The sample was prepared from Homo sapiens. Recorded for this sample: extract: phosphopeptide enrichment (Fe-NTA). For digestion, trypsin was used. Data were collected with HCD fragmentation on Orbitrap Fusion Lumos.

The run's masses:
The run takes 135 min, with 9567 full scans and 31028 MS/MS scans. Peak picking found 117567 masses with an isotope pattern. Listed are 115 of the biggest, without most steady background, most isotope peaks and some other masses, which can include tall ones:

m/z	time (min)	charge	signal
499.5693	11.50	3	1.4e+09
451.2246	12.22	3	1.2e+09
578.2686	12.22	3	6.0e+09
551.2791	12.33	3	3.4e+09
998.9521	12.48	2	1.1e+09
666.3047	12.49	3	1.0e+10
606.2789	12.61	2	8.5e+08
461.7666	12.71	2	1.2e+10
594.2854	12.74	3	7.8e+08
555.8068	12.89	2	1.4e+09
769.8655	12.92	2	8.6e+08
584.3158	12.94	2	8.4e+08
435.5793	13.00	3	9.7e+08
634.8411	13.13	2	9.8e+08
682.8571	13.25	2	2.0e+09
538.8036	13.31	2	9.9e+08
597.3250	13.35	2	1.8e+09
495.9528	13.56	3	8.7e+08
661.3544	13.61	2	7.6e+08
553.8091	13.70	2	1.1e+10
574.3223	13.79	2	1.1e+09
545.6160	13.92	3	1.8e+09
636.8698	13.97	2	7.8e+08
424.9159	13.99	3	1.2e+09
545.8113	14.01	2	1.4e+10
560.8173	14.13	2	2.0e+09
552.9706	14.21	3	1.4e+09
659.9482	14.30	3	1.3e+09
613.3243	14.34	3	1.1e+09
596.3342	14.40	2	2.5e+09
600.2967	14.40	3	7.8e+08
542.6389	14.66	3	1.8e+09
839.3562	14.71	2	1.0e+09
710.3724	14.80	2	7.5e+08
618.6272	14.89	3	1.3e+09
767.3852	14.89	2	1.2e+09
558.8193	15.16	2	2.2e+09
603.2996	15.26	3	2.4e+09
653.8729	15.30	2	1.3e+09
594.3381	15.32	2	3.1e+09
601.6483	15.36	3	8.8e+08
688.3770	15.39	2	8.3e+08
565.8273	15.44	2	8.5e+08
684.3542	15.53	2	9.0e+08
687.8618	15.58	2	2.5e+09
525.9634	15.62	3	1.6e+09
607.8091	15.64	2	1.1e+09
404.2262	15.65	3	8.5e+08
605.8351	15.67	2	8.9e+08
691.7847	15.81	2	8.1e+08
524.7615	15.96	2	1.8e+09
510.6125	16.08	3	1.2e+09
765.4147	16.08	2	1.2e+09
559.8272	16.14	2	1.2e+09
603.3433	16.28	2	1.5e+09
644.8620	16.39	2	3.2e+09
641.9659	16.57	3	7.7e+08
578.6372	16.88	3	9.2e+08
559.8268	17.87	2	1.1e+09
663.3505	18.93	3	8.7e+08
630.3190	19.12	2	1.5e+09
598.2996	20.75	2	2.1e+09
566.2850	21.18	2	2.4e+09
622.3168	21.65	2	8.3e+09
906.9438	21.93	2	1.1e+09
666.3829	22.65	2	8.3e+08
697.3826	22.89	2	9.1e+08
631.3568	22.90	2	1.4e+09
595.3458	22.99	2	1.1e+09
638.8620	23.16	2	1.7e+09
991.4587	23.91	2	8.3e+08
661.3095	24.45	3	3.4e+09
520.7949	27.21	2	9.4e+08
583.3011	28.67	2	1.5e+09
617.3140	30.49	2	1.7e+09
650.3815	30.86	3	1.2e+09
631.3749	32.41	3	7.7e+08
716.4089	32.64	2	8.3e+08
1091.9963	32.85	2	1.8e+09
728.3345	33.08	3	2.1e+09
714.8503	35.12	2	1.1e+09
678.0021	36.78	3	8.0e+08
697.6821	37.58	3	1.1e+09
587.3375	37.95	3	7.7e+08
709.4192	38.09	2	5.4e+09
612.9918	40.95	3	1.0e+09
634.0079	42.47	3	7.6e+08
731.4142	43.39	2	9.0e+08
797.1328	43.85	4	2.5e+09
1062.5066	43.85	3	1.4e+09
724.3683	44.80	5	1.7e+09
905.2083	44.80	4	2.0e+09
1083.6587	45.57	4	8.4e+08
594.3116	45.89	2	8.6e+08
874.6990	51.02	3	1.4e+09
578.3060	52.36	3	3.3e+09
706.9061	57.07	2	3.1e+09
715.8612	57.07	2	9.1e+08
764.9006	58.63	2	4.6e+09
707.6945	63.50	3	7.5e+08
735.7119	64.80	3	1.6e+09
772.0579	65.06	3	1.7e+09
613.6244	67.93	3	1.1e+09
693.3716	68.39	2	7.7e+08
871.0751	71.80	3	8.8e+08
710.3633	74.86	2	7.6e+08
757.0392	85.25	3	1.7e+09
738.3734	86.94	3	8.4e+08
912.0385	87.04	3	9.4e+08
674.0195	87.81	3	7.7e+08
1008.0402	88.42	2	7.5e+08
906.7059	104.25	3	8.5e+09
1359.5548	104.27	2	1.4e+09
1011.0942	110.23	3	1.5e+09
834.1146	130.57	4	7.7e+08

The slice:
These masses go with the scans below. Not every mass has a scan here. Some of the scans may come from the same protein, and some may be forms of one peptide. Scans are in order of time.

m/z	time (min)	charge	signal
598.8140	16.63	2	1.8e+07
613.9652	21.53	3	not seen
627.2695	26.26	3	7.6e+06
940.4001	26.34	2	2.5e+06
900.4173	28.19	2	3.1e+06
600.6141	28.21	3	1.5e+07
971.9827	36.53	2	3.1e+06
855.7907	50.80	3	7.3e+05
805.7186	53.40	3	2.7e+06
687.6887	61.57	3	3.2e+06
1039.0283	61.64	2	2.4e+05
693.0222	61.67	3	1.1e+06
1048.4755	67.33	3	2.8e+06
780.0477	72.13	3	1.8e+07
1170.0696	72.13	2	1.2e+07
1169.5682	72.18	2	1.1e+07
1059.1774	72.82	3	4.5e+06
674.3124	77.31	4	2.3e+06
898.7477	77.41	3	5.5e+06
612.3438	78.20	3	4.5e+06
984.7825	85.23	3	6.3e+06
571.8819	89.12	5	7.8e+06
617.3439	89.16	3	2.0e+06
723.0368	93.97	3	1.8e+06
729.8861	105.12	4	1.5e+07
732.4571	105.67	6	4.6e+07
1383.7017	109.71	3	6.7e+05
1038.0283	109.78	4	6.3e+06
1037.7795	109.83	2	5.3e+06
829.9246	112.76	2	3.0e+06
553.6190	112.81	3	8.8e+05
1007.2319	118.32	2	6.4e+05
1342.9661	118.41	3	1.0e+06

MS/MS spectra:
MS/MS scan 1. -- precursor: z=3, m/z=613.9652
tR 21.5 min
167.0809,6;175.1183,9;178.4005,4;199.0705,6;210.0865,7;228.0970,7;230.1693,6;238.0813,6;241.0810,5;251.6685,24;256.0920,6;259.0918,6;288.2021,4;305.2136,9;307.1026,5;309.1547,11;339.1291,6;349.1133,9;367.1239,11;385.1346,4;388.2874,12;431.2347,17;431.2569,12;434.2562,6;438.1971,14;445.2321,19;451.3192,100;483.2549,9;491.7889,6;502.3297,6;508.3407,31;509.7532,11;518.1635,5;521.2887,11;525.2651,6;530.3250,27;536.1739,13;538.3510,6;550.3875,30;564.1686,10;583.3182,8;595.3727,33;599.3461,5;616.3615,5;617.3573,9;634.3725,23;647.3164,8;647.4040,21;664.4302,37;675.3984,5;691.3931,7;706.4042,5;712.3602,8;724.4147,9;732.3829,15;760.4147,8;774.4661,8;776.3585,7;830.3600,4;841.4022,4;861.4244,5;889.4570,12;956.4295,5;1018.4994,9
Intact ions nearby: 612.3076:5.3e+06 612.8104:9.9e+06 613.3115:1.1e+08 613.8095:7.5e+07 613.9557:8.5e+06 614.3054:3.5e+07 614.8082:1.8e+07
Interpreted peaks: y1 451.32, y2 508.34, y3 595.37, y4 724.41, b1 434.26, b2 521.29, b3 634.37, b4 691.39, y4-H2O 706.40, b3-H2O 616.36, b5-H3PO4 760.41, b6-H3PO4 889.46, b7-H3PO4 1018.50, cleaved tag 305.21
Best candidate: (+304.21)-ESLGS(+79.97)EEESGK(+304.21), probability 99%
Protein: FACT complex subunit SPT16 (SUPT16H, Q9Y5B9)

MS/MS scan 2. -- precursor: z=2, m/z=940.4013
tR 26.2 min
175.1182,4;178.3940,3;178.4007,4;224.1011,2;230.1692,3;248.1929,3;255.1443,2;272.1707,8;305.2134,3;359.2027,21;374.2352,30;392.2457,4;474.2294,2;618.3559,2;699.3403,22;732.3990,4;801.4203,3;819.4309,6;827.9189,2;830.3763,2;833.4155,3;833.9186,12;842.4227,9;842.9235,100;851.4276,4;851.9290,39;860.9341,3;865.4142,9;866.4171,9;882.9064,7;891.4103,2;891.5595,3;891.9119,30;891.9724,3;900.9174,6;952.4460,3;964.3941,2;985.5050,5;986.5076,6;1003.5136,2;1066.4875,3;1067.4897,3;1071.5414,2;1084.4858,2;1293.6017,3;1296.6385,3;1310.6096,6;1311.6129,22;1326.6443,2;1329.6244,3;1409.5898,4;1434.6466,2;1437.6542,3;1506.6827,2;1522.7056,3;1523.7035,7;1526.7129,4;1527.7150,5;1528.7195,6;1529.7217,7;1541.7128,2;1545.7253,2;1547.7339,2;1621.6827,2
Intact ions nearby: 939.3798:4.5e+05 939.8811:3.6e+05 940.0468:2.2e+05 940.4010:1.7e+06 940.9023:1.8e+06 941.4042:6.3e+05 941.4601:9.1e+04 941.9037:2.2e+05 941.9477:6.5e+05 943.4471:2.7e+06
Interpreted peaks: y1 175.12, y2 272.17, y3 359.20, y4 474.23, y6 699.34, b4 830.38, y2-NH3 255.14, y8-H3PO4 865.41, y9-H3PO4 952.45, y10-H3PO4 1066.49, y12-H3PO4 1310.61, b3-H3PO4 618.36, b4-H3PO4 732.40, b5-H3PO4 819.43, precursor-H3PO4^2 891.41, cleaved tag 305.21, y8-H3PO4 iso1 866.42, y10-H3PO4 iso1 1067.49
Best candidate: (+304.21)-S(+79.97)PFNSPS(+79.97)PQDSPR, probability 99%
Protein: Nuclear factor 1 C-type (NFIC, P08651)

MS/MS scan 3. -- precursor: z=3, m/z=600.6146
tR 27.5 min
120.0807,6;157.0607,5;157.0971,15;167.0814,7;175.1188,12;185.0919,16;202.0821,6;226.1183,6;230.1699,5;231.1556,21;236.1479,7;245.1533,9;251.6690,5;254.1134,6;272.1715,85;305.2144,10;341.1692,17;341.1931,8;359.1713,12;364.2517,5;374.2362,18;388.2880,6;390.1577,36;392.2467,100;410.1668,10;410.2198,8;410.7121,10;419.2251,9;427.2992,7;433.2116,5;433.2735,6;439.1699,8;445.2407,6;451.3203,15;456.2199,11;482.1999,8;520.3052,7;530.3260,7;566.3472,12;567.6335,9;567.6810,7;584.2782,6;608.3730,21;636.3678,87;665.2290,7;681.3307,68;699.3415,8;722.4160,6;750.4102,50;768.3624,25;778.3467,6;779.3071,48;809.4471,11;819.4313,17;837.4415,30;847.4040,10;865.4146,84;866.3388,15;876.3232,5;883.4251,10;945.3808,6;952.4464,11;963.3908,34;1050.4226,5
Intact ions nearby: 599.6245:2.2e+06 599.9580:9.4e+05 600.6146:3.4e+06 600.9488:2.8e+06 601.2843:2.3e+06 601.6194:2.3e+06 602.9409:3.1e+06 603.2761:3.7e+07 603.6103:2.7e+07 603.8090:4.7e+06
Relative to scan 2, the neutral mass is about 79.97 Da lighter. Recurring here: that scan's y1 and y2. Moved by the same mass: scan 2's b4 to 750.41.
Interpreted peaks: y1 175.12, y2 272.17, y3 439.17, y6 779.31, y6^2 390.16, y7 866.34, y8 963.39, y8^2 482.20, y9 1050.42, b1 392.25, b3 636.37, b4 750.41, b5 837.44, y3-H3PO4 341.19, y4-H3PO4 456.22, y5-H3PO4 584.28, y5-NH3 665.23, y6-H3PO4 681.33, y6-H3PO4^2 341.17, y7-H3PO4 768.36, y8-H3PO4 865.41, y8-H2O 945.38, y8-H3PO4^2 433.21, y9-H3PO4 952.45, b5-H2O 819.43, a1 364.25, a3 608.37, a4 722.42, a5 809.45, internal SP-CO 157.10, internal SP-H2O 167.08, internal SP 185.09, internal NS 202.08, internal PQ 226.12, internal PFN 359.17, imm. F 120.08, cleaved tag 305.21
Best candidate: (+304.21)-SPFNSPSPQDS(+79.97)PR, probability 99%
Protein: Nuclear factor 1 C-type (NFIC, P08651)

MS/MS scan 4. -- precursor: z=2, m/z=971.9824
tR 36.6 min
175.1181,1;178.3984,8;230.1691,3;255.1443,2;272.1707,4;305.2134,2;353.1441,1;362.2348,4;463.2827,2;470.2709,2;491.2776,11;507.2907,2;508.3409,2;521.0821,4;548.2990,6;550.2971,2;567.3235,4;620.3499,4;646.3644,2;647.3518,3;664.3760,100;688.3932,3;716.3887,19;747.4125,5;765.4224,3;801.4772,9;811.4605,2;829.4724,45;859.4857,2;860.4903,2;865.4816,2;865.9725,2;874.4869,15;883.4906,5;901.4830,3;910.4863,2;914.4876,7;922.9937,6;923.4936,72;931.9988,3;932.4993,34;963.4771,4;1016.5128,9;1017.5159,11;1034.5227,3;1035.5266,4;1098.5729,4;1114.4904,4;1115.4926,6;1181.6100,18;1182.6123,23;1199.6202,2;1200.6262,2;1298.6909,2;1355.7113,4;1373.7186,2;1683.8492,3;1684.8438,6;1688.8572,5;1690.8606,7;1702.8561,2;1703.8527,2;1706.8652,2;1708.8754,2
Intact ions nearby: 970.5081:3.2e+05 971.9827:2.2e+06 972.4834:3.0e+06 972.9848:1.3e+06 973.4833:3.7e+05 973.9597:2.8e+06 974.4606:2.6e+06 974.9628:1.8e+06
Interpreted peaks: y1 175.12, y2 272.17, y4 470.27, y5 567.32, y6 664.38, y10 1114.49, b1 362.23, b2 491.28, b3 548.30, b5 716.39, b6 829.47, b9 1098.57, y2-NH3 255.14, y5-NH3 550.30, y6-H2O 646.36, y6-NH3 647.35, y7-H3PO4 747.41, y10-H3PO4 1016.51, y12-H3PO4 1200.63, b6-H2O 811.46, b10-H3PO4 1181.61, a2 463.28, a5 688.39, a6 801.48, precursor-H3PO4^2 922.99, cleaved tag 305.21, y10-H3PO4 iso1 1017.52, y10 iso1 1115.49, b10-H3PO4 iso1 1182.61
Best candidate: (+304.21)-GEGPAIPGDT(+79.97)PPPTPR, probability 99%
Protein: Liprin-alpha-3 (PPFIA3, O75145)

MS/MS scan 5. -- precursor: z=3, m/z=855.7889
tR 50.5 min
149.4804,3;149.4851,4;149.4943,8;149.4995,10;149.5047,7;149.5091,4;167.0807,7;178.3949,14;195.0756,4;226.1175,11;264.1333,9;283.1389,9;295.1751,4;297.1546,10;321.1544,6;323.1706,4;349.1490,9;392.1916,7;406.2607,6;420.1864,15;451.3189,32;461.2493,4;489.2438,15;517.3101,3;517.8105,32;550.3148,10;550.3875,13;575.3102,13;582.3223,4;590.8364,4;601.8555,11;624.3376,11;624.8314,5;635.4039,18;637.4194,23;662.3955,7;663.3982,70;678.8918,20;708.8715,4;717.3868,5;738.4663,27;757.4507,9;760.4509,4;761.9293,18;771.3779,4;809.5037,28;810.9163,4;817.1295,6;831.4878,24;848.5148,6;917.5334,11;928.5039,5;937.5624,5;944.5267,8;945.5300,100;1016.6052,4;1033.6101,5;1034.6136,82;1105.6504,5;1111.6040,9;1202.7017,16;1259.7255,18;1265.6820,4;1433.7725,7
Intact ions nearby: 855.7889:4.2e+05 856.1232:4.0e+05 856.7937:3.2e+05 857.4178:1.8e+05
Interpreted peaks: y1 451.32, y2 550.39, y3 637.42, y4 738.47, y5 809.50, y6 937.56, y7 1034.61, y7^2 517.81, y8 1105.65, y9 1202.70, y9^2 601.86, y10 1259.73, y11^2 678.89, y13^2 810.92, b1 406.26, b3 550.31, b4 663.40, b5 760.45, b6 831.49, b7 945.53, y7-H2O 1016.61, y13-H3PO4^2 761.93, b7-NH3 928.50, b9-H3PO4 1111.60, b11-H3PO4 1265.68, b13-H3PO4 1433.77, a4 635.40, a7 917.53, internal PQ 226.12, internal PAN 283.14, internal APQ 297.15, internal PGPA 323.17
Best candidate: (+304.21)-TSGLPANPS(+79.97)PGPAPQATSVK(+304.21), probability 99%
Protein: KAT8 regulatory NSL complex subunit 3 (KANSL3, Q9P2N6)

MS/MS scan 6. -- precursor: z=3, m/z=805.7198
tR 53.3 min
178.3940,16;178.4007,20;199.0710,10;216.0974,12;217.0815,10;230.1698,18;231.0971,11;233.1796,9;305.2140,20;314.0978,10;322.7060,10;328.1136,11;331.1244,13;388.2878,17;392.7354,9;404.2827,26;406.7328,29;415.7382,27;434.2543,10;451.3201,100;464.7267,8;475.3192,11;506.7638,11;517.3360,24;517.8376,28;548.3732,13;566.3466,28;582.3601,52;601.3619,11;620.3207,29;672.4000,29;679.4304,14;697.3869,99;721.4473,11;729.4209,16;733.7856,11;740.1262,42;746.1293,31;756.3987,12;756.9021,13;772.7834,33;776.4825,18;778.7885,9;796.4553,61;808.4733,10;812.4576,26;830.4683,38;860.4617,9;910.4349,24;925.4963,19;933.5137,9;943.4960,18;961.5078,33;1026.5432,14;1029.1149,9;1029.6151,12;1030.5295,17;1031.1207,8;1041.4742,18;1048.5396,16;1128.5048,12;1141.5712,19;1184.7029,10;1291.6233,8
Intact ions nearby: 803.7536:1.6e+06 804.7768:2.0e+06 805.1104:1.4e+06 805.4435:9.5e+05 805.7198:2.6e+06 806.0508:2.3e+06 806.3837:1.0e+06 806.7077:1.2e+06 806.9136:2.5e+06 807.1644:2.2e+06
Interpreted peaks: nothing assigned
Best candidate: no peptide assigned

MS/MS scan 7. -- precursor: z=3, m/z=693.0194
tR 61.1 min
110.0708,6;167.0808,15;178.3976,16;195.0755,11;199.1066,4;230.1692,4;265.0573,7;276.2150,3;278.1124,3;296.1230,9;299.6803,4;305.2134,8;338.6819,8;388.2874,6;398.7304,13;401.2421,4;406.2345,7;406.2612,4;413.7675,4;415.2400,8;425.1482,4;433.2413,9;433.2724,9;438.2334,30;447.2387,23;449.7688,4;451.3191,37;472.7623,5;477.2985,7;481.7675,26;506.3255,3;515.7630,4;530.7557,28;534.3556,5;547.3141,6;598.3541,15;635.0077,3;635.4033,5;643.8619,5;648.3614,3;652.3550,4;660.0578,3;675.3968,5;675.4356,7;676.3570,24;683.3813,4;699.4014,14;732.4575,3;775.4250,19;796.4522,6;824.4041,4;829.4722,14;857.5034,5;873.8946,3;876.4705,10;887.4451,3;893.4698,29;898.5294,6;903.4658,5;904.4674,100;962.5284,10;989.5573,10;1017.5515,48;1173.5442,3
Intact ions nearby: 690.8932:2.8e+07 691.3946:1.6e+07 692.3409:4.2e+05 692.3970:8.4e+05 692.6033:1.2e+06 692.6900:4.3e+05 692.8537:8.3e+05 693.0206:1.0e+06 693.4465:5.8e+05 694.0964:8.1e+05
Interpreted peaks: y1 451.32, y2 598.35, y2^2 299.68, y3 699.40, y4 796.45, y4^2 398.73, y6^2 530.76, b1 433.27, b2 547.31, b3 676.36, b4 775.43, b5 904.47, b6 1017.55, y2-CH4SO 534.36, y3-CH4SO 635.40, y4-CH4SO 732.46, y5-H3PO4^2 433.24, y6-H3PO4 962.53, y6-H3PO4^2 481.77, b5-NH3 887.45, a3 648.36, a5 876.47, a6 989.56, internal PT 199.11, internal PS(+79.97) 265.06, cleaved tag 305.21
Best candidate: (+304.21)-QNEVEIPS(+79.97)PTM(+15.99)K(+304.21), probability 99%
Protein: 3',5'-cyclic-AMP phosphodiesterase 4A (PDE4A, P27815)

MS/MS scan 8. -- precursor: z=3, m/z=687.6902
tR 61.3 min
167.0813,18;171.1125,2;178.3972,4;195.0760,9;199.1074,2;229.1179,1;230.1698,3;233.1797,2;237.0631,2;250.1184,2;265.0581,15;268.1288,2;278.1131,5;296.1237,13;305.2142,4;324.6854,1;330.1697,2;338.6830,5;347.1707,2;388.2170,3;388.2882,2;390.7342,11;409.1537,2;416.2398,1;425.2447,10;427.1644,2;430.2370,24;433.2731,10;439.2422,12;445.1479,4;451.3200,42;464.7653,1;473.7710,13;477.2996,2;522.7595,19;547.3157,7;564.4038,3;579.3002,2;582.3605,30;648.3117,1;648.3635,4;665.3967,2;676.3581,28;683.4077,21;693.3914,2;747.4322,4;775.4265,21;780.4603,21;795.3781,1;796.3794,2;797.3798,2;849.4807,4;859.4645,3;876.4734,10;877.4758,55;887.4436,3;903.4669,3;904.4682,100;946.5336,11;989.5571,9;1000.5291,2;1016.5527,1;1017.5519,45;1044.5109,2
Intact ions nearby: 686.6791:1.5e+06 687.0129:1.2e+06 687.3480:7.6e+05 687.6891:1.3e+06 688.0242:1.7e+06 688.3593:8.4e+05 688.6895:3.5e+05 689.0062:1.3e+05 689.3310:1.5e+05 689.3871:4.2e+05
Compared with scan 7, the neutral mass is about 15.99 Da lighter. The peaks in common include scan 7's b1, b2, b3, b4, b5, b6 and y1. Shifted by that mass, divided by the ion's charge: that scan's y2 to 582.36, y3 to 683.41, y4 to 780.46, y4^2 to 390.73, y6^2 to 522.76.
Interpreted peaks: y1 451.32, y2 582.36, y3 683.41, y4 780.46, y4^2 390.73, y6 1044.51, y6^2 522.76, y7^2 579.30, b1 433.27, b2 547.32, b3 676.36, b4 775.43, b5 904.47, b6 1017.55, y3-H2O 665.40, y5-H3PO4 849.48, y5-H3PO4^2 425.24, y6-H3PO4 946.53, y6-H3PO4^2 473.77, b5-NH3 887.44, b6-NH3 1000.53, a3 648.36, a4 747.43, a5 876.47, a6 989.56, internal PT-CO 171.11, internal PT 199.11, internal EV 229.12, internal PS(+79.97)-CO 237.06, internal PS(+79.97) 265.06, cleaved tag 305.21
Best candidate: (+304.21)-QNEVEIPS(+79.97)PTMK(+304.21), probability 99%
Protein: 3',5'-cyclic-AMP phosphodiesterase 4A (PDE4A, P27815)

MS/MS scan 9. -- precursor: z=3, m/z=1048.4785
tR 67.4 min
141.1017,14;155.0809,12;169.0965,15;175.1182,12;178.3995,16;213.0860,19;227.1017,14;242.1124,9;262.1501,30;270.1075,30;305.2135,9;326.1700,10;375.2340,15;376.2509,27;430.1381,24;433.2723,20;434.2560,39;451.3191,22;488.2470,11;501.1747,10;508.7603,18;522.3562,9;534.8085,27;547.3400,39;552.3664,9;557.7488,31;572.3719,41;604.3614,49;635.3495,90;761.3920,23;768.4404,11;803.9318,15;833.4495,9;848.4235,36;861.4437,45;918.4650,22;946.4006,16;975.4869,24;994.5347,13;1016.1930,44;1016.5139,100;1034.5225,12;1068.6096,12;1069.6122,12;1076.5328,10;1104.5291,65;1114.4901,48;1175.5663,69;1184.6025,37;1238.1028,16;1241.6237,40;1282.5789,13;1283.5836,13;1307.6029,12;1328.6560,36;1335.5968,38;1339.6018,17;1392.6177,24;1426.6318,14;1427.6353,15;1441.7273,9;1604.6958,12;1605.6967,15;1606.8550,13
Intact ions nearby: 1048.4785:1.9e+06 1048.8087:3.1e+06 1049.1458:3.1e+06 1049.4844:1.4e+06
Interpreted peaks: y1 175.12, y2 262.15, y3 375.23, y5 635.35, y8 946.40, y10 1114.49, y10^2 557.75, y12 1282.58, y13 1339.60, y14 1426.63, b1 434.26, b2 547.34, b3 604.36, b5 861.44, b6 918.47, b7 975.49, b8 1104.53, b9 1175.57, b10 1335.60, b11 1392.62, b13 1604.70, y7-H3PO4 761.39, y8-H3PO4 848.42, y10-H3PO4 1016.51, y10-H3PO4^2 508.76, y12-H3PO4 1184.60, y13-H3PO4 1241.62, y14-H3PO4 1328.66, y15-H3PO4 1441.73, a5 833.45, a8 1076.53, a10 1307.60, internal PA-CO 141.10, internal GP 155.08, internal PA 169.10, internal PD 213.09, internal SGP 242.11, internal GPD 270.11, internal PDL 326.17, internal C(+57.02)GPD 430.14, internal PC(+57.02)GGE 501.17, cleaved tag 305.21, y12 iso1 1283.58, y14 iso1 1427.64, b13 iso1 1605.70
Best candidate: (+304.21)-ELGPC(+57.02)GGEAC(+57.02)GPDLSGPAPASGS(+79.97)PYLSR, probability 98%
Protein: Serine/threonine-protein kinase LMTK2 (LMTK2, Q8IWU2)

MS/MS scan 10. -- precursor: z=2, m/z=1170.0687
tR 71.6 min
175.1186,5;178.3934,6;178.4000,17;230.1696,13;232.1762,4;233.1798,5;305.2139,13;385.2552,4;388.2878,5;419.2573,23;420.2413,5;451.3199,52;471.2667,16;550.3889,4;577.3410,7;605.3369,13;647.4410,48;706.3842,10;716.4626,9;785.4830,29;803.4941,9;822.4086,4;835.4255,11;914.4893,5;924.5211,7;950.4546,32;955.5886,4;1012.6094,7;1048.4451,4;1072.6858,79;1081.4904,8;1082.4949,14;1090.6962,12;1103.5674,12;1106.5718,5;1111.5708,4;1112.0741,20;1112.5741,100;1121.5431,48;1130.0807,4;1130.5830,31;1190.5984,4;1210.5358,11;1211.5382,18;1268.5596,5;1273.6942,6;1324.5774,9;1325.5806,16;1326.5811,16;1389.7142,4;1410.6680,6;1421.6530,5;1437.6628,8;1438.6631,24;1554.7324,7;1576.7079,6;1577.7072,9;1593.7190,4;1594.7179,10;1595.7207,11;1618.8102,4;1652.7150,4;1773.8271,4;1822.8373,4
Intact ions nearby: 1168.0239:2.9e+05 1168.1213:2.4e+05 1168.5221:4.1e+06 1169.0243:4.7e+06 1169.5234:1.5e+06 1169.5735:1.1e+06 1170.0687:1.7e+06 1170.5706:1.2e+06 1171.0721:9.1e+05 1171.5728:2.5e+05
Interpreted peaks: y1 451.32, y2 550.39, y3 647.44, b1 419.26, b2 605.34, b3 706.38, b4 835.43, b5 950.45, b6 1081.49, b7 1210.54, b9 1324.58, b10 1437.66, y4-H3PO4 716.46, y5-H3PO4 803.49, y8-NH3 1111.57, b12-H3PO4 1593.72, a2 577.34, cleaved tag 305.21, b6 iso1 1082.49, y8-NH3 iso1 1112.57, b7 iso1 1211.54, b9 iso1 1325.58, b9 iso2 1326.58, b10 iso1 1438.66, b12-H3PO4 iso1 1594.72, b12-H3PO4 iso2 1595.72
Best candidate: (+304.21)-NWTEDMEGGISS(+79.97)PVK(+304.21) picked at isotope +1, probability 95%
Protein: Nuclear factor 1 C-type (NFIC, P08651)

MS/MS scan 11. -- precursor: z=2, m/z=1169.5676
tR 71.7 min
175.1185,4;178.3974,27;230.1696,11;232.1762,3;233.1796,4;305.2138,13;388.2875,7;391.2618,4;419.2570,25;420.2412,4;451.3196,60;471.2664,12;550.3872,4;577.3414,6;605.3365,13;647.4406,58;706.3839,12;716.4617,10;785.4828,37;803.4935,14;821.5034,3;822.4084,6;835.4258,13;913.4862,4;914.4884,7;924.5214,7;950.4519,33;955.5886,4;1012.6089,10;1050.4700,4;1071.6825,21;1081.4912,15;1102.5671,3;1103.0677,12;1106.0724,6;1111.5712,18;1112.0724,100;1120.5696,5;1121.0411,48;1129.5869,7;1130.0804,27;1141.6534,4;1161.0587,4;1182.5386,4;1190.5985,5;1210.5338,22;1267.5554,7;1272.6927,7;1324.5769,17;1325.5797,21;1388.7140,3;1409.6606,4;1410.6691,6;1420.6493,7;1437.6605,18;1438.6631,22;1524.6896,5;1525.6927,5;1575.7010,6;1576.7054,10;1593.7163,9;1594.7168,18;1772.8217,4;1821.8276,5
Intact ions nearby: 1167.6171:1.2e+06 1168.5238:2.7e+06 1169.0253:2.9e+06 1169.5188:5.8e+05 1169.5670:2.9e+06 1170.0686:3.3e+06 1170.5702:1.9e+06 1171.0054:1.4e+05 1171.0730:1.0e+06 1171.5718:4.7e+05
Interpreted peaks: y1 451.32, y2 550.39, y3 647.44, b1 419.26, b2 605.34, b3 706.38, b4 835.43, b5 950.45, b6 1081.49, b7 1210.53, b8 1267.56, b9 1324.58, b10 1437.66, b11 1524.69, y4-H3PO4 716.46, y5-H3PO4 803.49, y8-NH3 1111.57, b12-H3PO4 1593.72, a1 391.26, a2 577.34, a7 1182.54, a10 1409.66, precursor-H3PO4^2 1120.57, precursor-NH3^2 1161.06, cleaved tag 305.21, b9 iso1 1325.58, a10 iso1 1410.67, b10 iso1 1438.66, b11 iso1 1525.69
Best candidate: (+304.21)-NWTEDMEGGISS(+79.97)PVK(+304.21), probability 99%
Protein: Nuclear factor 1 C-type (NFIC, P08651)

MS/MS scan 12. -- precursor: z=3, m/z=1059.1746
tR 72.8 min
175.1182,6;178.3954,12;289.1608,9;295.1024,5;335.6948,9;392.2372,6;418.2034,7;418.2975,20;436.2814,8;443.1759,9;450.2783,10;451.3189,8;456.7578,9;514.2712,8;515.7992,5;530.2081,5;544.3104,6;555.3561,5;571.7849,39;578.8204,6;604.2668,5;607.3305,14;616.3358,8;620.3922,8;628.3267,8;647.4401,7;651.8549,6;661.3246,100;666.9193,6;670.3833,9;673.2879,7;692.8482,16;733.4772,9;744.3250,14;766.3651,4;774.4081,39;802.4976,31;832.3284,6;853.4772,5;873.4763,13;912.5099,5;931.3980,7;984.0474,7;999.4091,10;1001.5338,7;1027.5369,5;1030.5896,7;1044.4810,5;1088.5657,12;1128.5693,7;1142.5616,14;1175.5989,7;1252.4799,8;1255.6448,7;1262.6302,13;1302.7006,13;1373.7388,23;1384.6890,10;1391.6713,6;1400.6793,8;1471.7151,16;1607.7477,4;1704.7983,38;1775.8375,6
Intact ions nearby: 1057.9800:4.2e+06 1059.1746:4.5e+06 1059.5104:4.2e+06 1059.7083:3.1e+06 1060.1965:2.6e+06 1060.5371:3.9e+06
Interpreted peaks: y1 175.12, y6 661.32, y7 774.41, y8 873.48, y9 1001.53, y10 1088.57, y11 1175.60, y12 1262.63, y13 1391.67, y15 1607.75, y16 1704.80, y17 1775.84, b1 418.30, b3 620.39, b4 733.48, b7 1128.57, b11 1400.68, b12 1471.72, b5-H3PO4 802.50, b7-H3PO4 1030.59, b11-H3PO4 1302.70, b12-H3PO4 1373.74, internal PSEE 443.18, internal PSEES 530.21
Best candidate: (+304.21)-ITTLS(+79.97)PMGSGAAPSEESSSQVLPSSSQR, probability 99%
Protein: KAT8 regulatory NSL complex subunit 3 (KANSL3, Q9P2N6)

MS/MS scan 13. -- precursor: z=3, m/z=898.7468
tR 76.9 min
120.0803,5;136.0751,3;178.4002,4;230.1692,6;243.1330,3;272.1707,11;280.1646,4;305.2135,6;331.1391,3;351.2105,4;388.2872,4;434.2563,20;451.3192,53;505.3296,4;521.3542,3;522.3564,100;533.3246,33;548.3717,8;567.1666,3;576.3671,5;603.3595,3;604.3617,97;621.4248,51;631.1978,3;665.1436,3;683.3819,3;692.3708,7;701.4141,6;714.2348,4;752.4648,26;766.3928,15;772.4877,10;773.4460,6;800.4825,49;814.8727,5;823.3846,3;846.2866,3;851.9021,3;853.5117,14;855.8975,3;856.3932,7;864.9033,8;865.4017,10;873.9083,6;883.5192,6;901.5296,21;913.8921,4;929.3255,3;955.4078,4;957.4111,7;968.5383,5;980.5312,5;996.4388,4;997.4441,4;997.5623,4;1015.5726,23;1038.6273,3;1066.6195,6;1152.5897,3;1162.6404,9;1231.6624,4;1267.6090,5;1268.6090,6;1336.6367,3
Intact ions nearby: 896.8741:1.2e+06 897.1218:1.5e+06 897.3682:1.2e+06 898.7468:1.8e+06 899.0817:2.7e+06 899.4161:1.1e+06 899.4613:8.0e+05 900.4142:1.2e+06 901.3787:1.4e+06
Interpreted peaks: y1 451.32, y2 522.36, y3 621.42, y4 752.46, y5 853.51, y6 968.54, b1 434.26, b2 533.32, b3 604.36, b4 701.41, b5 800.48, b6 901.53, b7 1015.57, b8 1162.64, y8-H3PO4 1152.59, y9-H3PO4 1267.61, b6-H2O 883.52, b7-H2O 997.56, b9-H3PO4 1231.66, a2 505.33, a3 576.37, a5 772.49, imm. F 120.08, cleaved tag 305.21, y9-H3PO4 iso1 1268.61
Best candidate: (+304.21)-EVAPVTNFS(+79.97)DS(+79.97)DDTMVAK(+304.21), probability 99%
Protein: G patch domain-containing protein 2-like (GPATCH2L, Q9NWQ4)

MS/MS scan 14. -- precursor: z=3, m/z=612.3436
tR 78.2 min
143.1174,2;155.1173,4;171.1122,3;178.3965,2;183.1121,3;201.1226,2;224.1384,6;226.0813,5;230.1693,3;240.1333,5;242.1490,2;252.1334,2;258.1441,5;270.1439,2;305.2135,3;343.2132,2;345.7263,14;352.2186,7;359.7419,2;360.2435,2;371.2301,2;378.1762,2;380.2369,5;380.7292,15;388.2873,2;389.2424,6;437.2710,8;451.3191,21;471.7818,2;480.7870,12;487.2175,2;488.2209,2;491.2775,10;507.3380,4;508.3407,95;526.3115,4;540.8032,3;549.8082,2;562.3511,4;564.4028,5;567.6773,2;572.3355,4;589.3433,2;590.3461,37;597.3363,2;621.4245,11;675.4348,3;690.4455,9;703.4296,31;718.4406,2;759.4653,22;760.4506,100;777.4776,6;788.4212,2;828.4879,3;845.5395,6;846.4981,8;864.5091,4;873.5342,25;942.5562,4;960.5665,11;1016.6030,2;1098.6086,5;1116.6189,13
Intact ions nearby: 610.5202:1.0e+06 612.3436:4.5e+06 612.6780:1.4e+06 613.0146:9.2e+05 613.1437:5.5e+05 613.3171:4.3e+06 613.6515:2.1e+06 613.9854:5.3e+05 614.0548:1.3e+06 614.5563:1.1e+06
Interpreted peaks: y1 451.32, y2 508.34, y3 621.42, y4 788.42, b2 491.28, b3 590.35, b4 703.43, b5 760.45, b6 873.53, b7 960.57, y4-H3PO4 690.45, y4-H3PO4^2 345.73, y5-H3PO4 777.48, y5-H3PO4^2 389.24, y6-H3PO4 864.51, b3-H2O 572.34, b7-H2O 942.56, b9-H3PO4 1116.62, a3 562.35, a4 675.43, a6 845.54, internal LG-CO 143.12, internal LG 171.11, internal LS-H2O 183.11, internal LS 201.12, internal GLS-H2O 240.13, internal GLS 258.14, internal LGLS 371.23, cleaved tag 305.21
Best candidate: (+304.21)-GEVLGLSSS(+79.97)LGK(+304.21), probability 98%
Protein: BLOC-3 complex member HPS4 (HPS4, Q9NQG7)

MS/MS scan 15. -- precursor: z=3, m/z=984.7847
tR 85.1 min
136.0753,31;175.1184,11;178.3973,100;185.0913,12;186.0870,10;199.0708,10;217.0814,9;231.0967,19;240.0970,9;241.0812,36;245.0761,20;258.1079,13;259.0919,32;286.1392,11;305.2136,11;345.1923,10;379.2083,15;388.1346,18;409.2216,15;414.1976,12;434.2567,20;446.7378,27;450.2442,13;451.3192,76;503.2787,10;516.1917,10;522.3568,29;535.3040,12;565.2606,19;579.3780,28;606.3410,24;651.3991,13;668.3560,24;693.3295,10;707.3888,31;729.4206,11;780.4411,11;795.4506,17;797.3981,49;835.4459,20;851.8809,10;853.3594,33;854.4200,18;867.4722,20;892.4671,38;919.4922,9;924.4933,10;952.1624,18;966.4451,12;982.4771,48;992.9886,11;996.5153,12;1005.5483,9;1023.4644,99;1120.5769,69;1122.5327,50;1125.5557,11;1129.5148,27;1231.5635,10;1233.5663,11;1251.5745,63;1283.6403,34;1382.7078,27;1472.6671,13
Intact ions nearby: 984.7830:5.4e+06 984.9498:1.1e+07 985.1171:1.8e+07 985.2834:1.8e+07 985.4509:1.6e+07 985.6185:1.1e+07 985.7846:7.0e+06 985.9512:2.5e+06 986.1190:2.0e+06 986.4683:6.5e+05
Interpreted peaks: y1 175.12, y3 379.21, y4 450.24, y6 693.33, y7 853.36, y8 966.45, y9 1023.46, y10 1122.53, y11 1251.57, b1 434.26, b3 668.36, b4 797.40, b5 854.42, b6 982.48, b7 1129.51, y11-H2O 1233.57, b2-H2O 503.28, internal EAG-H2O 240.10, internal EAG 258.11, internal EVG 286.14, cleaved tag 305.21
Best candidate: (+304.21)-ESFEGQM(+15.99)TEDNIEVGIC(+57.02)NEAGFR, probability 99%
Protein: Proteasome subunit alpha type-2 (PSMA2, P25787)

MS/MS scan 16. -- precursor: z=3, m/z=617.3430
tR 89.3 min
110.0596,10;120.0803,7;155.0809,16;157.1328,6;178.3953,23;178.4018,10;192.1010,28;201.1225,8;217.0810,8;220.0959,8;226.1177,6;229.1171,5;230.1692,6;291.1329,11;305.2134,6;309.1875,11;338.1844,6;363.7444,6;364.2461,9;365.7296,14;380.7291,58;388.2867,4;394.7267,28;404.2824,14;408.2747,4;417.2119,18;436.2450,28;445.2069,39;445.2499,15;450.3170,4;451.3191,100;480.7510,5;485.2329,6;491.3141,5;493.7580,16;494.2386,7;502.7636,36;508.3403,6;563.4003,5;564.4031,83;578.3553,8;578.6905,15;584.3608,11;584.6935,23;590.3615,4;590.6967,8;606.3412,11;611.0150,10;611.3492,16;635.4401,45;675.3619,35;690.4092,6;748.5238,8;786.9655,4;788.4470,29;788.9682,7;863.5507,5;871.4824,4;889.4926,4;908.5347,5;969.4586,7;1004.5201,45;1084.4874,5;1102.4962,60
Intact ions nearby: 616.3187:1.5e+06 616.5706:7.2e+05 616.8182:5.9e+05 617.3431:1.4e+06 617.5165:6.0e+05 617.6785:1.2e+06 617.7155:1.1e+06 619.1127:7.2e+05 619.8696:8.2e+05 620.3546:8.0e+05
Interpreted peaks: y1 451.32, y2 564.40, y3 635.44, y4 748.52, y5 863.55, b1 404.28, b2 491.31, b3 606.34, b7 1102.50, b4-H3PO4 675.36, b5-H3PO4 788.45, b6-H3PO4 889.49, b6-H2O 969.46, b7-H3PO4 1004.52, b7-H2O 1084.49, internal DL-CO 201.12, internal TD 217.08, internal DL 229.12, cleaved tag 305.21
Best candidate: (+304.21)-VSDS(+79.97)LTDLALK(+304.21), probability 99%
Protein: Activating signal cointegrator 1 complex subunit 3 (ASCC3, Q8N3C0)

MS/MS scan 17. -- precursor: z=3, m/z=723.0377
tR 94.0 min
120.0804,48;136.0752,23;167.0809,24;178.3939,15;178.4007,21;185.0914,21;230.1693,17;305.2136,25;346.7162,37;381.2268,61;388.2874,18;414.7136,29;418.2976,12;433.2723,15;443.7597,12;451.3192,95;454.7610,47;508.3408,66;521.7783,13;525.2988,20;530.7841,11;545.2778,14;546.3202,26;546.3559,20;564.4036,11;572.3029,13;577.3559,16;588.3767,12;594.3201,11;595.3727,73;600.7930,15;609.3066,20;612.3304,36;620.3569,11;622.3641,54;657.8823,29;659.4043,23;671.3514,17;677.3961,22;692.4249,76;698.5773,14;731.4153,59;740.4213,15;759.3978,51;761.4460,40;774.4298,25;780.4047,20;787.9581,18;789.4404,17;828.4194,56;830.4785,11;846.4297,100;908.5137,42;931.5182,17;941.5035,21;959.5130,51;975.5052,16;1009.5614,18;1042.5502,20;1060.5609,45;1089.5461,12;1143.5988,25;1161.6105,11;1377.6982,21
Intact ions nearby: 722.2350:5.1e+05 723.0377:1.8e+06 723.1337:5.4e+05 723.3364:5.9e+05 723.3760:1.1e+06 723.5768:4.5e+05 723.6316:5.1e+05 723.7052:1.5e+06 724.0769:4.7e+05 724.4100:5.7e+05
Interpreted peaks: y1 451.32, y2 508.34, y3 595.37, y4 692.42, y4^2 346.72, b2 525.30, b3 612.33, b4 759.40, b5 846.43, b6 959.51, b7 1060.56, b8 1161.61, y3-H2O 577.36, y5-H3PO4 761.45, y5-H3PO4^2 381.23, y6-H3PO4 908.51, y6-H3PO4^2 454.76, y7-H3PO4 1009.56, b3-H2O 594.32, b5-H2O 828.42, b6-H2O 941.50, b7-H2O 1042.55, b8-H2O 1143.60, b10-H3PO4 1377.70, a6 931.52, internal PS-H2O 167.08, internal PS 185.09, imm. F 120.08, imm. Y 136.08, cleaved tag 305.21
Best candidate: (+304.21)-GYSFSLTTFS(+79.97)PSGK(+304.21), probability 99%
Protein: Proteasome subunit alpha type-2 (PSMA2, P25787)

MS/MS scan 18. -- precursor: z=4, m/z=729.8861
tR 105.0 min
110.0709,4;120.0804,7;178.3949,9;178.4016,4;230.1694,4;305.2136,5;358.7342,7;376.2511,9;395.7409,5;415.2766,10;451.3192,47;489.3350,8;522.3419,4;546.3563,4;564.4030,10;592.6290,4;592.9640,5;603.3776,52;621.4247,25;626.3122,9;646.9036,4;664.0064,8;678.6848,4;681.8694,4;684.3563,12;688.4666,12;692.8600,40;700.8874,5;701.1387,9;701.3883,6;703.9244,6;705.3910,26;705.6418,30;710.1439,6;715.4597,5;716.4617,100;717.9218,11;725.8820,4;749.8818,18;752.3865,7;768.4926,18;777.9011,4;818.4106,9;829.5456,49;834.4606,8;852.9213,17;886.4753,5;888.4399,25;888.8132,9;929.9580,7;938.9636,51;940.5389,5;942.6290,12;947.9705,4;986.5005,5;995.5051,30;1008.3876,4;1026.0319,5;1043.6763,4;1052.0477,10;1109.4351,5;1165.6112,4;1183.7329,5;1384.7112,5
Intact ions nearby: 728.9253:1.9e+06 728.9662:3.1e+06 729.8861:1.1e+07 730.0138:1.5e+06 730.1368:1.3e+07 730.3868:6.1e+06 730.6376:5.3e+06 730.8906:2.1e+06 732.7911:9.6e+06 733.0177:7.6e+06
Interpreted peaks: y1 451.32, b1 376.25, b2 489.34, b3 603.38, b4 716.46, b5 829.55, b6 942.63, a4 688.47, cleaved tag 305.21
Best candidate: (+304.21)-AINILLEGNSDTTSWETVGC(+57.02)K(+304.21), probability 90%
Protein: Ubiquitin-associated protein 2 (UBAP2, Q5T6F2)

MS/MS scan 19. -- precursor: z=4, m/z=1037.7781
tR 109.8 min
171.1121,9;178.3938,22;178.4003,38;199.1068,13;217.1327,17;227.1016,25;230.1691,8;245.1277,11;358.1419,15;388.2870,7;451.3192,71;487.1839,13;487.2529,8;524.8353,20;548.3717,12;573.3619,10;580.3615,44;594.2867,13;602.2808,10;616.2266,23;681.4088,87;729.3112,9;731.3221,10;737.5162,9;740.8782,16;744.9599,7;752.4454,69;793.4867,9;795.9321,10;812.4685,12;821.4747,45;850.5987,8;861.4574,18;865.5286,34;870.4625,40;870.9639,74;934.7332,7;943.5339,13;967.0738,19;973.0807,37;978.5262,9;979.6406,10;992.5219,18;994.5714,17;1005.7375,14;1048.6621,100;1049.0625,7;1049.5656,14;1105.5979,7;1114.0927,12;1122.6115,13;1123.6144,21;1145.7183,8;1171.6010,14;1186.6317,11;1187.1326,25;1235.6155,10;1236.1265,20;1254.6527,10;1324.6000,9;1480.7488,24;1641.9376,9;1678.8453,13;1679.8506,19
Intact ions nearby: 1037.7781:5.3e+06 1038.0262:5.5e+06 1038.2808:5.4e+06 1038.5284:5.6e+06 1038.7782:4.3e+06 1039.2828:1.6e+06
Interpreted peaks: y1 451.32, y2 580.36, y3 681.41, y4 752.45, y5 865.53, y6 994.57, y7 1123.61, y8 1254.65, y10 1480.75, y10^2 740.88, y12 1678.85, b1 737.52, b2 850.60, b3 979.64, b10^2 870.46, b12^2 992.52, b13^2 1049.06, b16^2 1235.62, y7-H2O 1105.60, b4-H3PO4 1048.66, b4-H3PO4^2 524.84, b5-H3PO4 1145.72, b5-H3PO4^2 573.36, b10-H3PO4 1641.94, b10-H3PO4^2 821.47, b10-H2O^2 861.46, b12-H3PO4^2 943.53, b16-H3PO4^2 1186.63, internal PT-CO 171.11, internal PT 199.11, internal PF-CO 217.13, internal EP 227.10, internal PF 245.13, internal PEM 358.14, internal PEME 487.18, internal PFLE 487.25, internal PPPSTN 594.29, internal PFLED 602.28, internal PEMEE 616.23, internal PEMEEL 729.31, internal PFLEDE 731.32, b10^2 iso1 870.96, b13^2 iso1 1049.57, b16-H3PO4^2 iso1 1187.13, b16^2 iso1 1236.13, y12 iso1 1679.85
Best candidate: (+304.21)-K(+304.21)LES(+79.97)PPPSTNPFLEDEPTPEMEELATEK(+304.21), probability 99%
Protein: Vacuolar protein sorting-associated protein 53 homolog (VPS53, Q5VIR6)

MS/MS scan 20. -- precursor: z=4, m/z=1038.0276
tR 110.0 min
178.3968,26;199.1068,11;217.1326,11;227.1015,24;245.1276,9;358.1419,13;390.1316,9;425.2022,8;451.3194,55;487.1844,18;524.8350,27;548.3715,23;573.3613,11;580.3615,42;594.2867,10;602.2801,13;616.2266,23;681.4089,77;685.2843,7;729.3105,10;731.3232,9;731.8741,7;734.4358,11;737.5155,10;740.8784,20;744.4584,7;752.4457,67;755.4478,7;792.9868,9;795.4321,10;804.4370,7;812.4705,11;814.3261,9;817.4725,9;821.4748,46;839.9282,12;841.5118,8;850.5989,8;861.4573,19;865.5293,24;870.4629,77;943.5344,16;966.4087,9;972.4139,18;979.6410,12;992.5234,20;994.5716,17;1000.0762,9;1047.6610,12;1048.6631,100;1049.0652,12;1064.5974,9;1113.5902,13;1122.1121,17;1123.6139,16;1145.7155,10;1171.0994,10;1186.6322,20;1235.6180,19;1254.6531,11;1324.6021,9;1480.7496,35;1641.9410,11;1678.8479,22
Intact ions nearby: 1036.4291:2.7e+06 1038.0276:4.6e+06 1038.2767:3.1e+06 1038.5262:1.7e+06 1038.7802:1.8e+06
Interpreted peaks: y1 451.32, y2 580.36, y3 681.41, y4 752.45, y5 865.53, y6 994.57, y7 1123.61, y8 1254.65, y10 1480.75, y10^2 740.88, y12 1678.85, y12^2 839.93, b1 737.52, b2 850.60, b3 979.64, b10^2 870.46, b12^2 992.52, b13^2 1049.07, b14^2 1113.59, b15^2 1171.10, b16^2 1235.62, y4-H2O 734.44, y10-H2O^2 731.87, b4-H3PO4 1048.66, b4-H3PO4^2 524.84, b5-H3PO4 1145.72, b5-H3PO4^2 573.36, b9-H2O^2 804.44, b10-H3PO4 1641.94, b10-H3PO4^2 821.47, b10-H2O^2 861.46, b12-H3PO4^2 943.53, b13-H3PO4^2 1000.08, b14-H3PO4^2 1064.60, b15-H3PO4^2 1122.11, b16-H3PO4^2 1186.63, internal PT 199.11, internal PF-CO 217.13, internal EP 227.10, internal PF 245.13, internal PEM 358.14, internal EME 390.13, internal EPTP 425.20, internal PEME 487.18, internal PPPSTN 594.29, internal PFLED 602.28, internal PEMEE 616.23, internal PTPEME 685.28, internal PEMEEL 729.31, internal PFLEDE 731.32
Best candidate: (+304.21)-K(+304.21)LES(+79.97)PPPSTNPFLEDEPTPEMEELATEK(+304.21) picked at isotope +1, probability 99%
Protein: Vacuolar protein sorting-associated protein 53 homolog (VPS53, Q5VIR6)

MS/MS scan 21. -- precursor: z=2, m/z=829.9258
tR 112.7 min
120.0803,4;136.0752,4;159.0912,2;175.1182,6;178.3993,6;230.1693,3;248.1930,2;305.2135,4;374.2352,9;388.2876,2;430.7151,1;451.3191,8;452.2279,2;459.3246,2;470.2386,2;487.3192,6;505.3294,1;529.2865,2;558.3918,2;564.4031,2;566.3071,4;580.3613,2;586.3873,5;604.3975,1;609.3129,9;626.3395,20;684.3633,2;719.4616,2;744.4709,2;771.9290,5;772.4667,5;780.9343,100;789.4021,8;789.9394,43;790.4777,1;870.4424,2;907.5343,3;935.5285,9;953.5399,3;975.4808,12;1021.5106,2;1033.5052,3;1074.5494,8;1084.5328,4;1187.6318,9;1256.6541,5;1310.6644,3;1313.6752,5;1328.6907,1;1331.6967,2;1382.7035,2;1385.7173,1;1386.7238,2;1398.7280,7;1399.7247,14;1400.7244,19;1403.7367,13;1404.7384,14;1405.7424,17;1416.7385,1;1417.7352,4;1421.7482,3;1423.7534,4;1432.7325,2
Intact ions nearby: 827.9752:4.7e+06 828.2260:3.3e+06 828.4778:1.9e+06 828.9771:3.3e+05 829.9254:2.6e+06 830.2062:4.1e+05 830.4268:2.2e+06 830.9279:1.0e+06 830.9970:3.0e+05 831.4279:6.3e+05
Interpreted peaks: y1 175.12, y4 529.29, y5 626.34, y6 789.40, y7 975.48, y8 1074.55, y9 1187.63, b3 684.36, b4 870.44, b5 1033.51, y5-NH3 609.31, b2-H3PO4 487.32, b3-H3PO4 586.39, b4-H3PO4 772.47, b5-H3PO4 935.53, precursor-H3PO4^2 780.93, internal PPWA 452.23, imm. Y 136.08, imm. W 159.09, cleaved tag 305.21
Best candidate: (+304.21)-S(+79.97)IVWYPPWAR, probability 99%
Protein: Armadillo repeat-containing X-linked protein 3 (ARMCX3, Q9UH62)

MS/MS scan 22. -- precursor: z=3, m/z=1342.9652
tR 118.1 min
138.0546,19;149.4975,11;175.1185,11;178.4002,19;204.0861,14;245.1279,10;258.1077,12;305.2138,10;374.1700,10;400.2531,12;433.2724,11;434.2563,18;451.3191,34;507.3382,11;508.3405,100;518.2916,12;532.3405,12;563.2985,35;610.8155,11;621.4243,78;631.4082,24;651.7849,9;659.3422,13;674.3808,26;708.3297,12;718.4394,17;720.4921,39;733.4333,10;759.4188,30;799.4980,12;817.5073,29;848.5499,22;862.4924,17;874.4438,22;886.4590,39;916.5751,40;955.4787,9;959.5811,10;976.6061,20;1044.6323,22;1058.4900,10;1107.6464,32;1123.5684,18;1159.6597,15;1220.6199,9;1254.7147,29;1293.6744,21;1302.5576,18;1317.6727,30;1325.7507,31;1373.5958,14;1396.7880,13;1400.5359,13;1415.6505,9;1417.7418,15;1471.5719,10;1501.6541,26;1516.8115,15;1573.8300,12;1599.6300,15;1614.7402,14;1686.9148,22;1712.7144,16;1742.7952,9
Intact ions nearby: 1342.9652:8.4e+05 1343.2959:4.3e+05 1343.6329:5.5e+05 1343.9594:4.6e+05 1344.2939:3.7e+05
Interpreted peaks: y1 175.12, y4 518.29, y6 674.38, y8 886.46, y13 1415.65, y13^2 708.33, b1 433.27, b2 532.34, b3 631.41, b4 718.44, b5 817.51, b6 916.58, b7 1044.63, b8 1159.66, b10 1417.74, b11 1516.81, b12 1573.83, b13 1686.91, y9-H3PO4 955.48, y11-H3PO4 1123.57, y12-H3PO4 1220.62, y12-H3PO4^2 610.82, y13-H3PO4 1317.67, y13-H3PO4^2 659.34, b5-H2O 799.50, internal PFE 374.17, cleaved tag 305.21
Best candidate: (+304.21)-QVVSVVQDEEVGLPFEASPES(+79.97)PPPAS(+79.97)PDGVTEIR picked at isotope +1, probability 75% or (+304.21)-QVVSVVQDEEVGLPFEAS(+79.97)PESPPPAS(+79.97)PDGVTEIR picked at isotope +1, probability 15%
Protein: Protein Niban 2 (NIBAN2, Q96TA1)
Probably co-isolated: (+304.21)-EEPVDS(+79.97)DEDAQIQEMESGEQAAFMQQVIGK(+304.21)/3 at m/z 1342.95, with y1 451.32, y2 508.34, b2 563.30, y3 621.42, y4 720.49, b4 759.42, y5 848.55, b5 874.44, y6 976.61, y7 1107.65, y8 1254.71, y9 1325.75, y10 1396.79, b9 1400.54, b10 1471.57, b11 1599.63, b12 1712.71

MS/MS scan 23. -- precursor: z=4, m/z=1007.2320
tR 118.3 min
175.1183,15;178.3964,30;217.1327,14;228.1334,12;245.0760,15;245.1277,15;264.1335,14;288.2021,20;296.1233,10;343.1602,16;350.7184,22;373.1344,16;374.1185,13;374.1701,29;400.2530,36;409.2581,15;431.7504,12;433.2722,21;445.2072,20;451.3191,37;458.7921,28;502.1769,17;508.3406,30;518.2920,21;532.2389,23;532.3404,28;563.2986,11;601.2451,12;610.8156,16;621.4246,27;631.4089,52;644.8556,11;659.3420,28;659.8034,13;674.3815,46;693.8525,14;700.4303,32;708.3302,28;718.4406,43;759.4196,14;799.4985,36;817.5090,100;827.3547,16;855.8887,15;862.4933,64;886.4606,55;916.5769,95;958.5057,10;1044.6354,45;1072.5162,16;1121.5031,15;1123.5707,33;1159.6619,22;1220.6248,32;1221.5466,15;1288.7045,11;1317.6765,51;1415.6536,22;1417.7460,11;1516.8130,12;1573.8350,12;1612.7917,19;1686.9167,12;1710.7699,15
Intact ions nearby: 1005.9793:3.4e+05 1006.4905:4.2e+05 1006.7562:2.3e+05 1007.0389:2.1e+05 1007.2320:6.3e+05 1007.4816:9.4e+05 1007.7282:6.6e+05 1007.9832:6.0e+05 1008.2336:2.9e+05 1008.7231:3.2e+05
Interpreted peaks: y1 175.12, y2 288.20, y4 518.29, y6 674.38, y8 886.46, y11 1221.55, y12^2 659.80, y13 1415.65, y13^2 708.33, b1 433.27, b2 532.34, b3 631.41, b4 718.44, b5 817.51, b6 916.58, b7 1044.64, b8 1159.66, b9 1288.70, b10 1417.75, b11 1516.81, b12 1573.84, b13 1686.92, y11-H3PO4 1123.57, y12-H3PO4 1220.62, y12-H3PO4^2 610.82, y13-H3PO4 1317.68, y13-H3PO4^2 659.34, y16-H3PO4 1710.77, y16-H3PO4^2 855.89, y21-H3PO4^2 1121.50, b4-H2O 700.43, b5-H2O 799.50, internal PF-CO 217.13, internal VQ 228.13, internal DE 245.08, internal PF 245.13, internal VQD 343.16, internal QDE 373.13, internal DEE 374.12, internal PFE 374.17, internal PFEA 445.21, internal QDEE 502.18, internal PFEAS 532.24
Best candidate: (+304.21)-QVVSVVQDEEVGLPFEASPES(+79.97)PPPAS(+79.97)PDGVTEIR, probability 95%
Protein: Protein Niban 2 (NIBAN2, Q96TA1)

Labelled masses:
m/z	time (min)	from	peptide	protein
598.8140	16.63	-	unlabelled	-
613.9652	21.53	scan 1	(+304.21)-ESLGS(+79.97)EEESGK(+304.21)	SUPT16H
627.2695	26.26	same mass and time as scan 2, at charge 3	(+304.21)-S(+79.97)PFNSPS(+79.97)PQDSPR	NFIC
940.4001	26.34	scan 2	(+304.21)-S(+79.97)PFNSPS(+79.97)PQDSPR	NFIC
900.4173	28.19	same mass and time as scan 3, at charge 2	(+304.21)-SPFNSPSPQDS(+79.97)PR	NFIC
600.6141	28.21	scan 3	(+304.21)-SPFNSPSPQDS(+79.97)PR	NFIC
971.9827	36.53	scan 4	(+304.21)-GEGPAIPGDT(+79.97)PPPTPR	PPFIA3
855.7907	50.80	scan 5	(+304.21)-TSGLPANPS(+79.97)PGPAPQATSVK(+304.21)	KANSL3
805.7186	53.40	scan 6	unlabelled	-
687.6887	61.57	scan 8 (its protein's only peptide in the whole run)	(+304.21)-QNEVEIPS(+79.97)PTMK(+304.21)	PDE4A (rests on one peptide)
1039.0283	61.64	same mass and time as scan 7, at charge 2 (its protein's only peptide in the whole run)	(+304.21)-QNEVEIPS(+79.97)PTM(+15.99)K(+304.21)	PDE4A (rests on one peptide)
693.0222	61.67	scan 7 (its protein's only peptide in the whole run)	(+304.21)-QNEVEIPS(+79.97)PTM(+15.99)K(+304.21)	PDE4A (rests on one peptide)
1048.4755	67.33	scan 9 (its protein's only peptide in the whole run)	(+304.21)-ELGPC(+57.02)GGEAC(+57.02)GPDLSGPAPASGS(+79.97)PYLSR	LMTK2 (rests on one peptide)
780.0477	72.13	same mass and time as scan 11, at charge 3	(+304.21)-NWTEDMEGGISS(+79.97)PVK(+304.21)	NFIC
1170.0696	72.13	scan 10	(+304.21)-NWTEDMEGGISS(+79.97)PVK(+304.21) picked at isotope +1	NFIC
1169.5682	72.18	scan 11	(+304.21)-NWTEDMEGGISS(+79.97)PVK(+304.21)	NFIC
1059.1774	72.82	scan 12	(+304.21)-ITTLS(+79.97)PMGSGAAPSEESSSQVLPSSSQR	KANSL3
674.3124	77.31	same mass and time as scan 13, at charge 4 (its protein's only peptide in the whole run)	(+304.21)-EVAPVTNFS(+79.97)DS(+79.97)DDTMVAK(+304.21)	GPATCH2L (rests on one peptide)
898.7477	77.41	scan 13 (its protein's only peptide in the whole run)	(+304.21)-EVAPVTNFS(+79.97)DS(+79.97)DDTMVAK(+304.21)	GPATCH2L (rests on one peptide)
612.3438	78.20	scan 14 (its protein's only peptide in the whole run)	(+304.21)-GEVLGLSSS(+79.97)LGK(+304.21)	HPS4 (rests on one peptide)
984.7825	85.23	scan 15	(+304.21)-ESFEGQM(+15.99)TEDNIEVGIC(+57.02)NEAGFR	PSMA2
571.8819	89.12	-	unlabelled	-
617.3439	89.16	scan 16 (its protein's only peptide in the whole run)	(+304.21)-VSDS(+79.97)LTDLALK(+304.21)	ASCC3 (rests on one peptide)
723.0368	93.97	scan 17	(+304.21)-GYSFSLTTFS(+79.97)PSGK(+304.21)	PSMA2
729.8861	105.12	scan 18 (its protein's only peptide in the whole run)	(+304.21)-AINILLEGNSDTTSWETVGC(+57.02)K(+304.21)	UBAP2 (rests on one peptide)
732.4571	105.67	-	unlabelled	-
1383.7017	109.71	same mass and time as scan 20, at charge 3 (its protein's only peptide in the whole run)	(+304.21)-K(+304.21)LES(+79.97)PPPSTNPFLEDEPTPEMEELATEK(+304.21) picked at isotope +1	VPS53 (rests on one peptide)
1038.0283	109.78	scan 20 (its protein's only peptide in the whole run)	(+304.21)-K(+304.21)LES(+79.97)PPPSTNPFLEDEPTPEMEELATEK(+304.21) picked at isotope +1	VPS53 (rests on one peptide)
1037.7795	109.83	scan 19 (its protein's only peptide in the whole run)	(+304.21)-K(+304.21)LES(+79.97)PPPSTNPFLEDEPTPEMEELATEK(+304.21)	VPS53 (rests on one peptide)
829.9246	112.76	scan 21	(+304.21)-S(+79.97)IVWYPPWAR	ARMCX3
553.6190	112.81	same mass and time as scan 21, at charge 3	(+304.21)-S(+79.97)IVWYPPWAR	ARMCX3
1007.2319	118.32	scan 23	(+304.21)-QVVSVVQDEEVGLPFEASPES(+79.97)PPPAS(+79.97)PDGVTEIR	NIBAN2
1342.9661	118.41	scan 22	(+304.21)-QVVSVVQDEEVGLPFEASPES(+79.97)PPPAS(+79.97)PDGVTEIR picked at isotope +1 (site uncertain)	NIBAN2

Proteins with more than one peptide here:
- Scans 2, 3, 10 and 11: 2 peptides of Nuclear factor 1 C-type (NFIC, P08651). These scans cover residues 312-326 and 333-345 of its 508 residues.
- Scans 5 and 12: 2 peptides of KAT8 regulatory NSL complex subunit 3 (KANSL3, Q9P2N6). These scans cover residues 765-784 and 872-899 of its 904 residues.
- Scans 15 and 17: 2 peptides of Proteasome subunit alpha type-2 (PSMA2, P25787). These scans cover residues 5-18 and 197-219 of its 234 residues.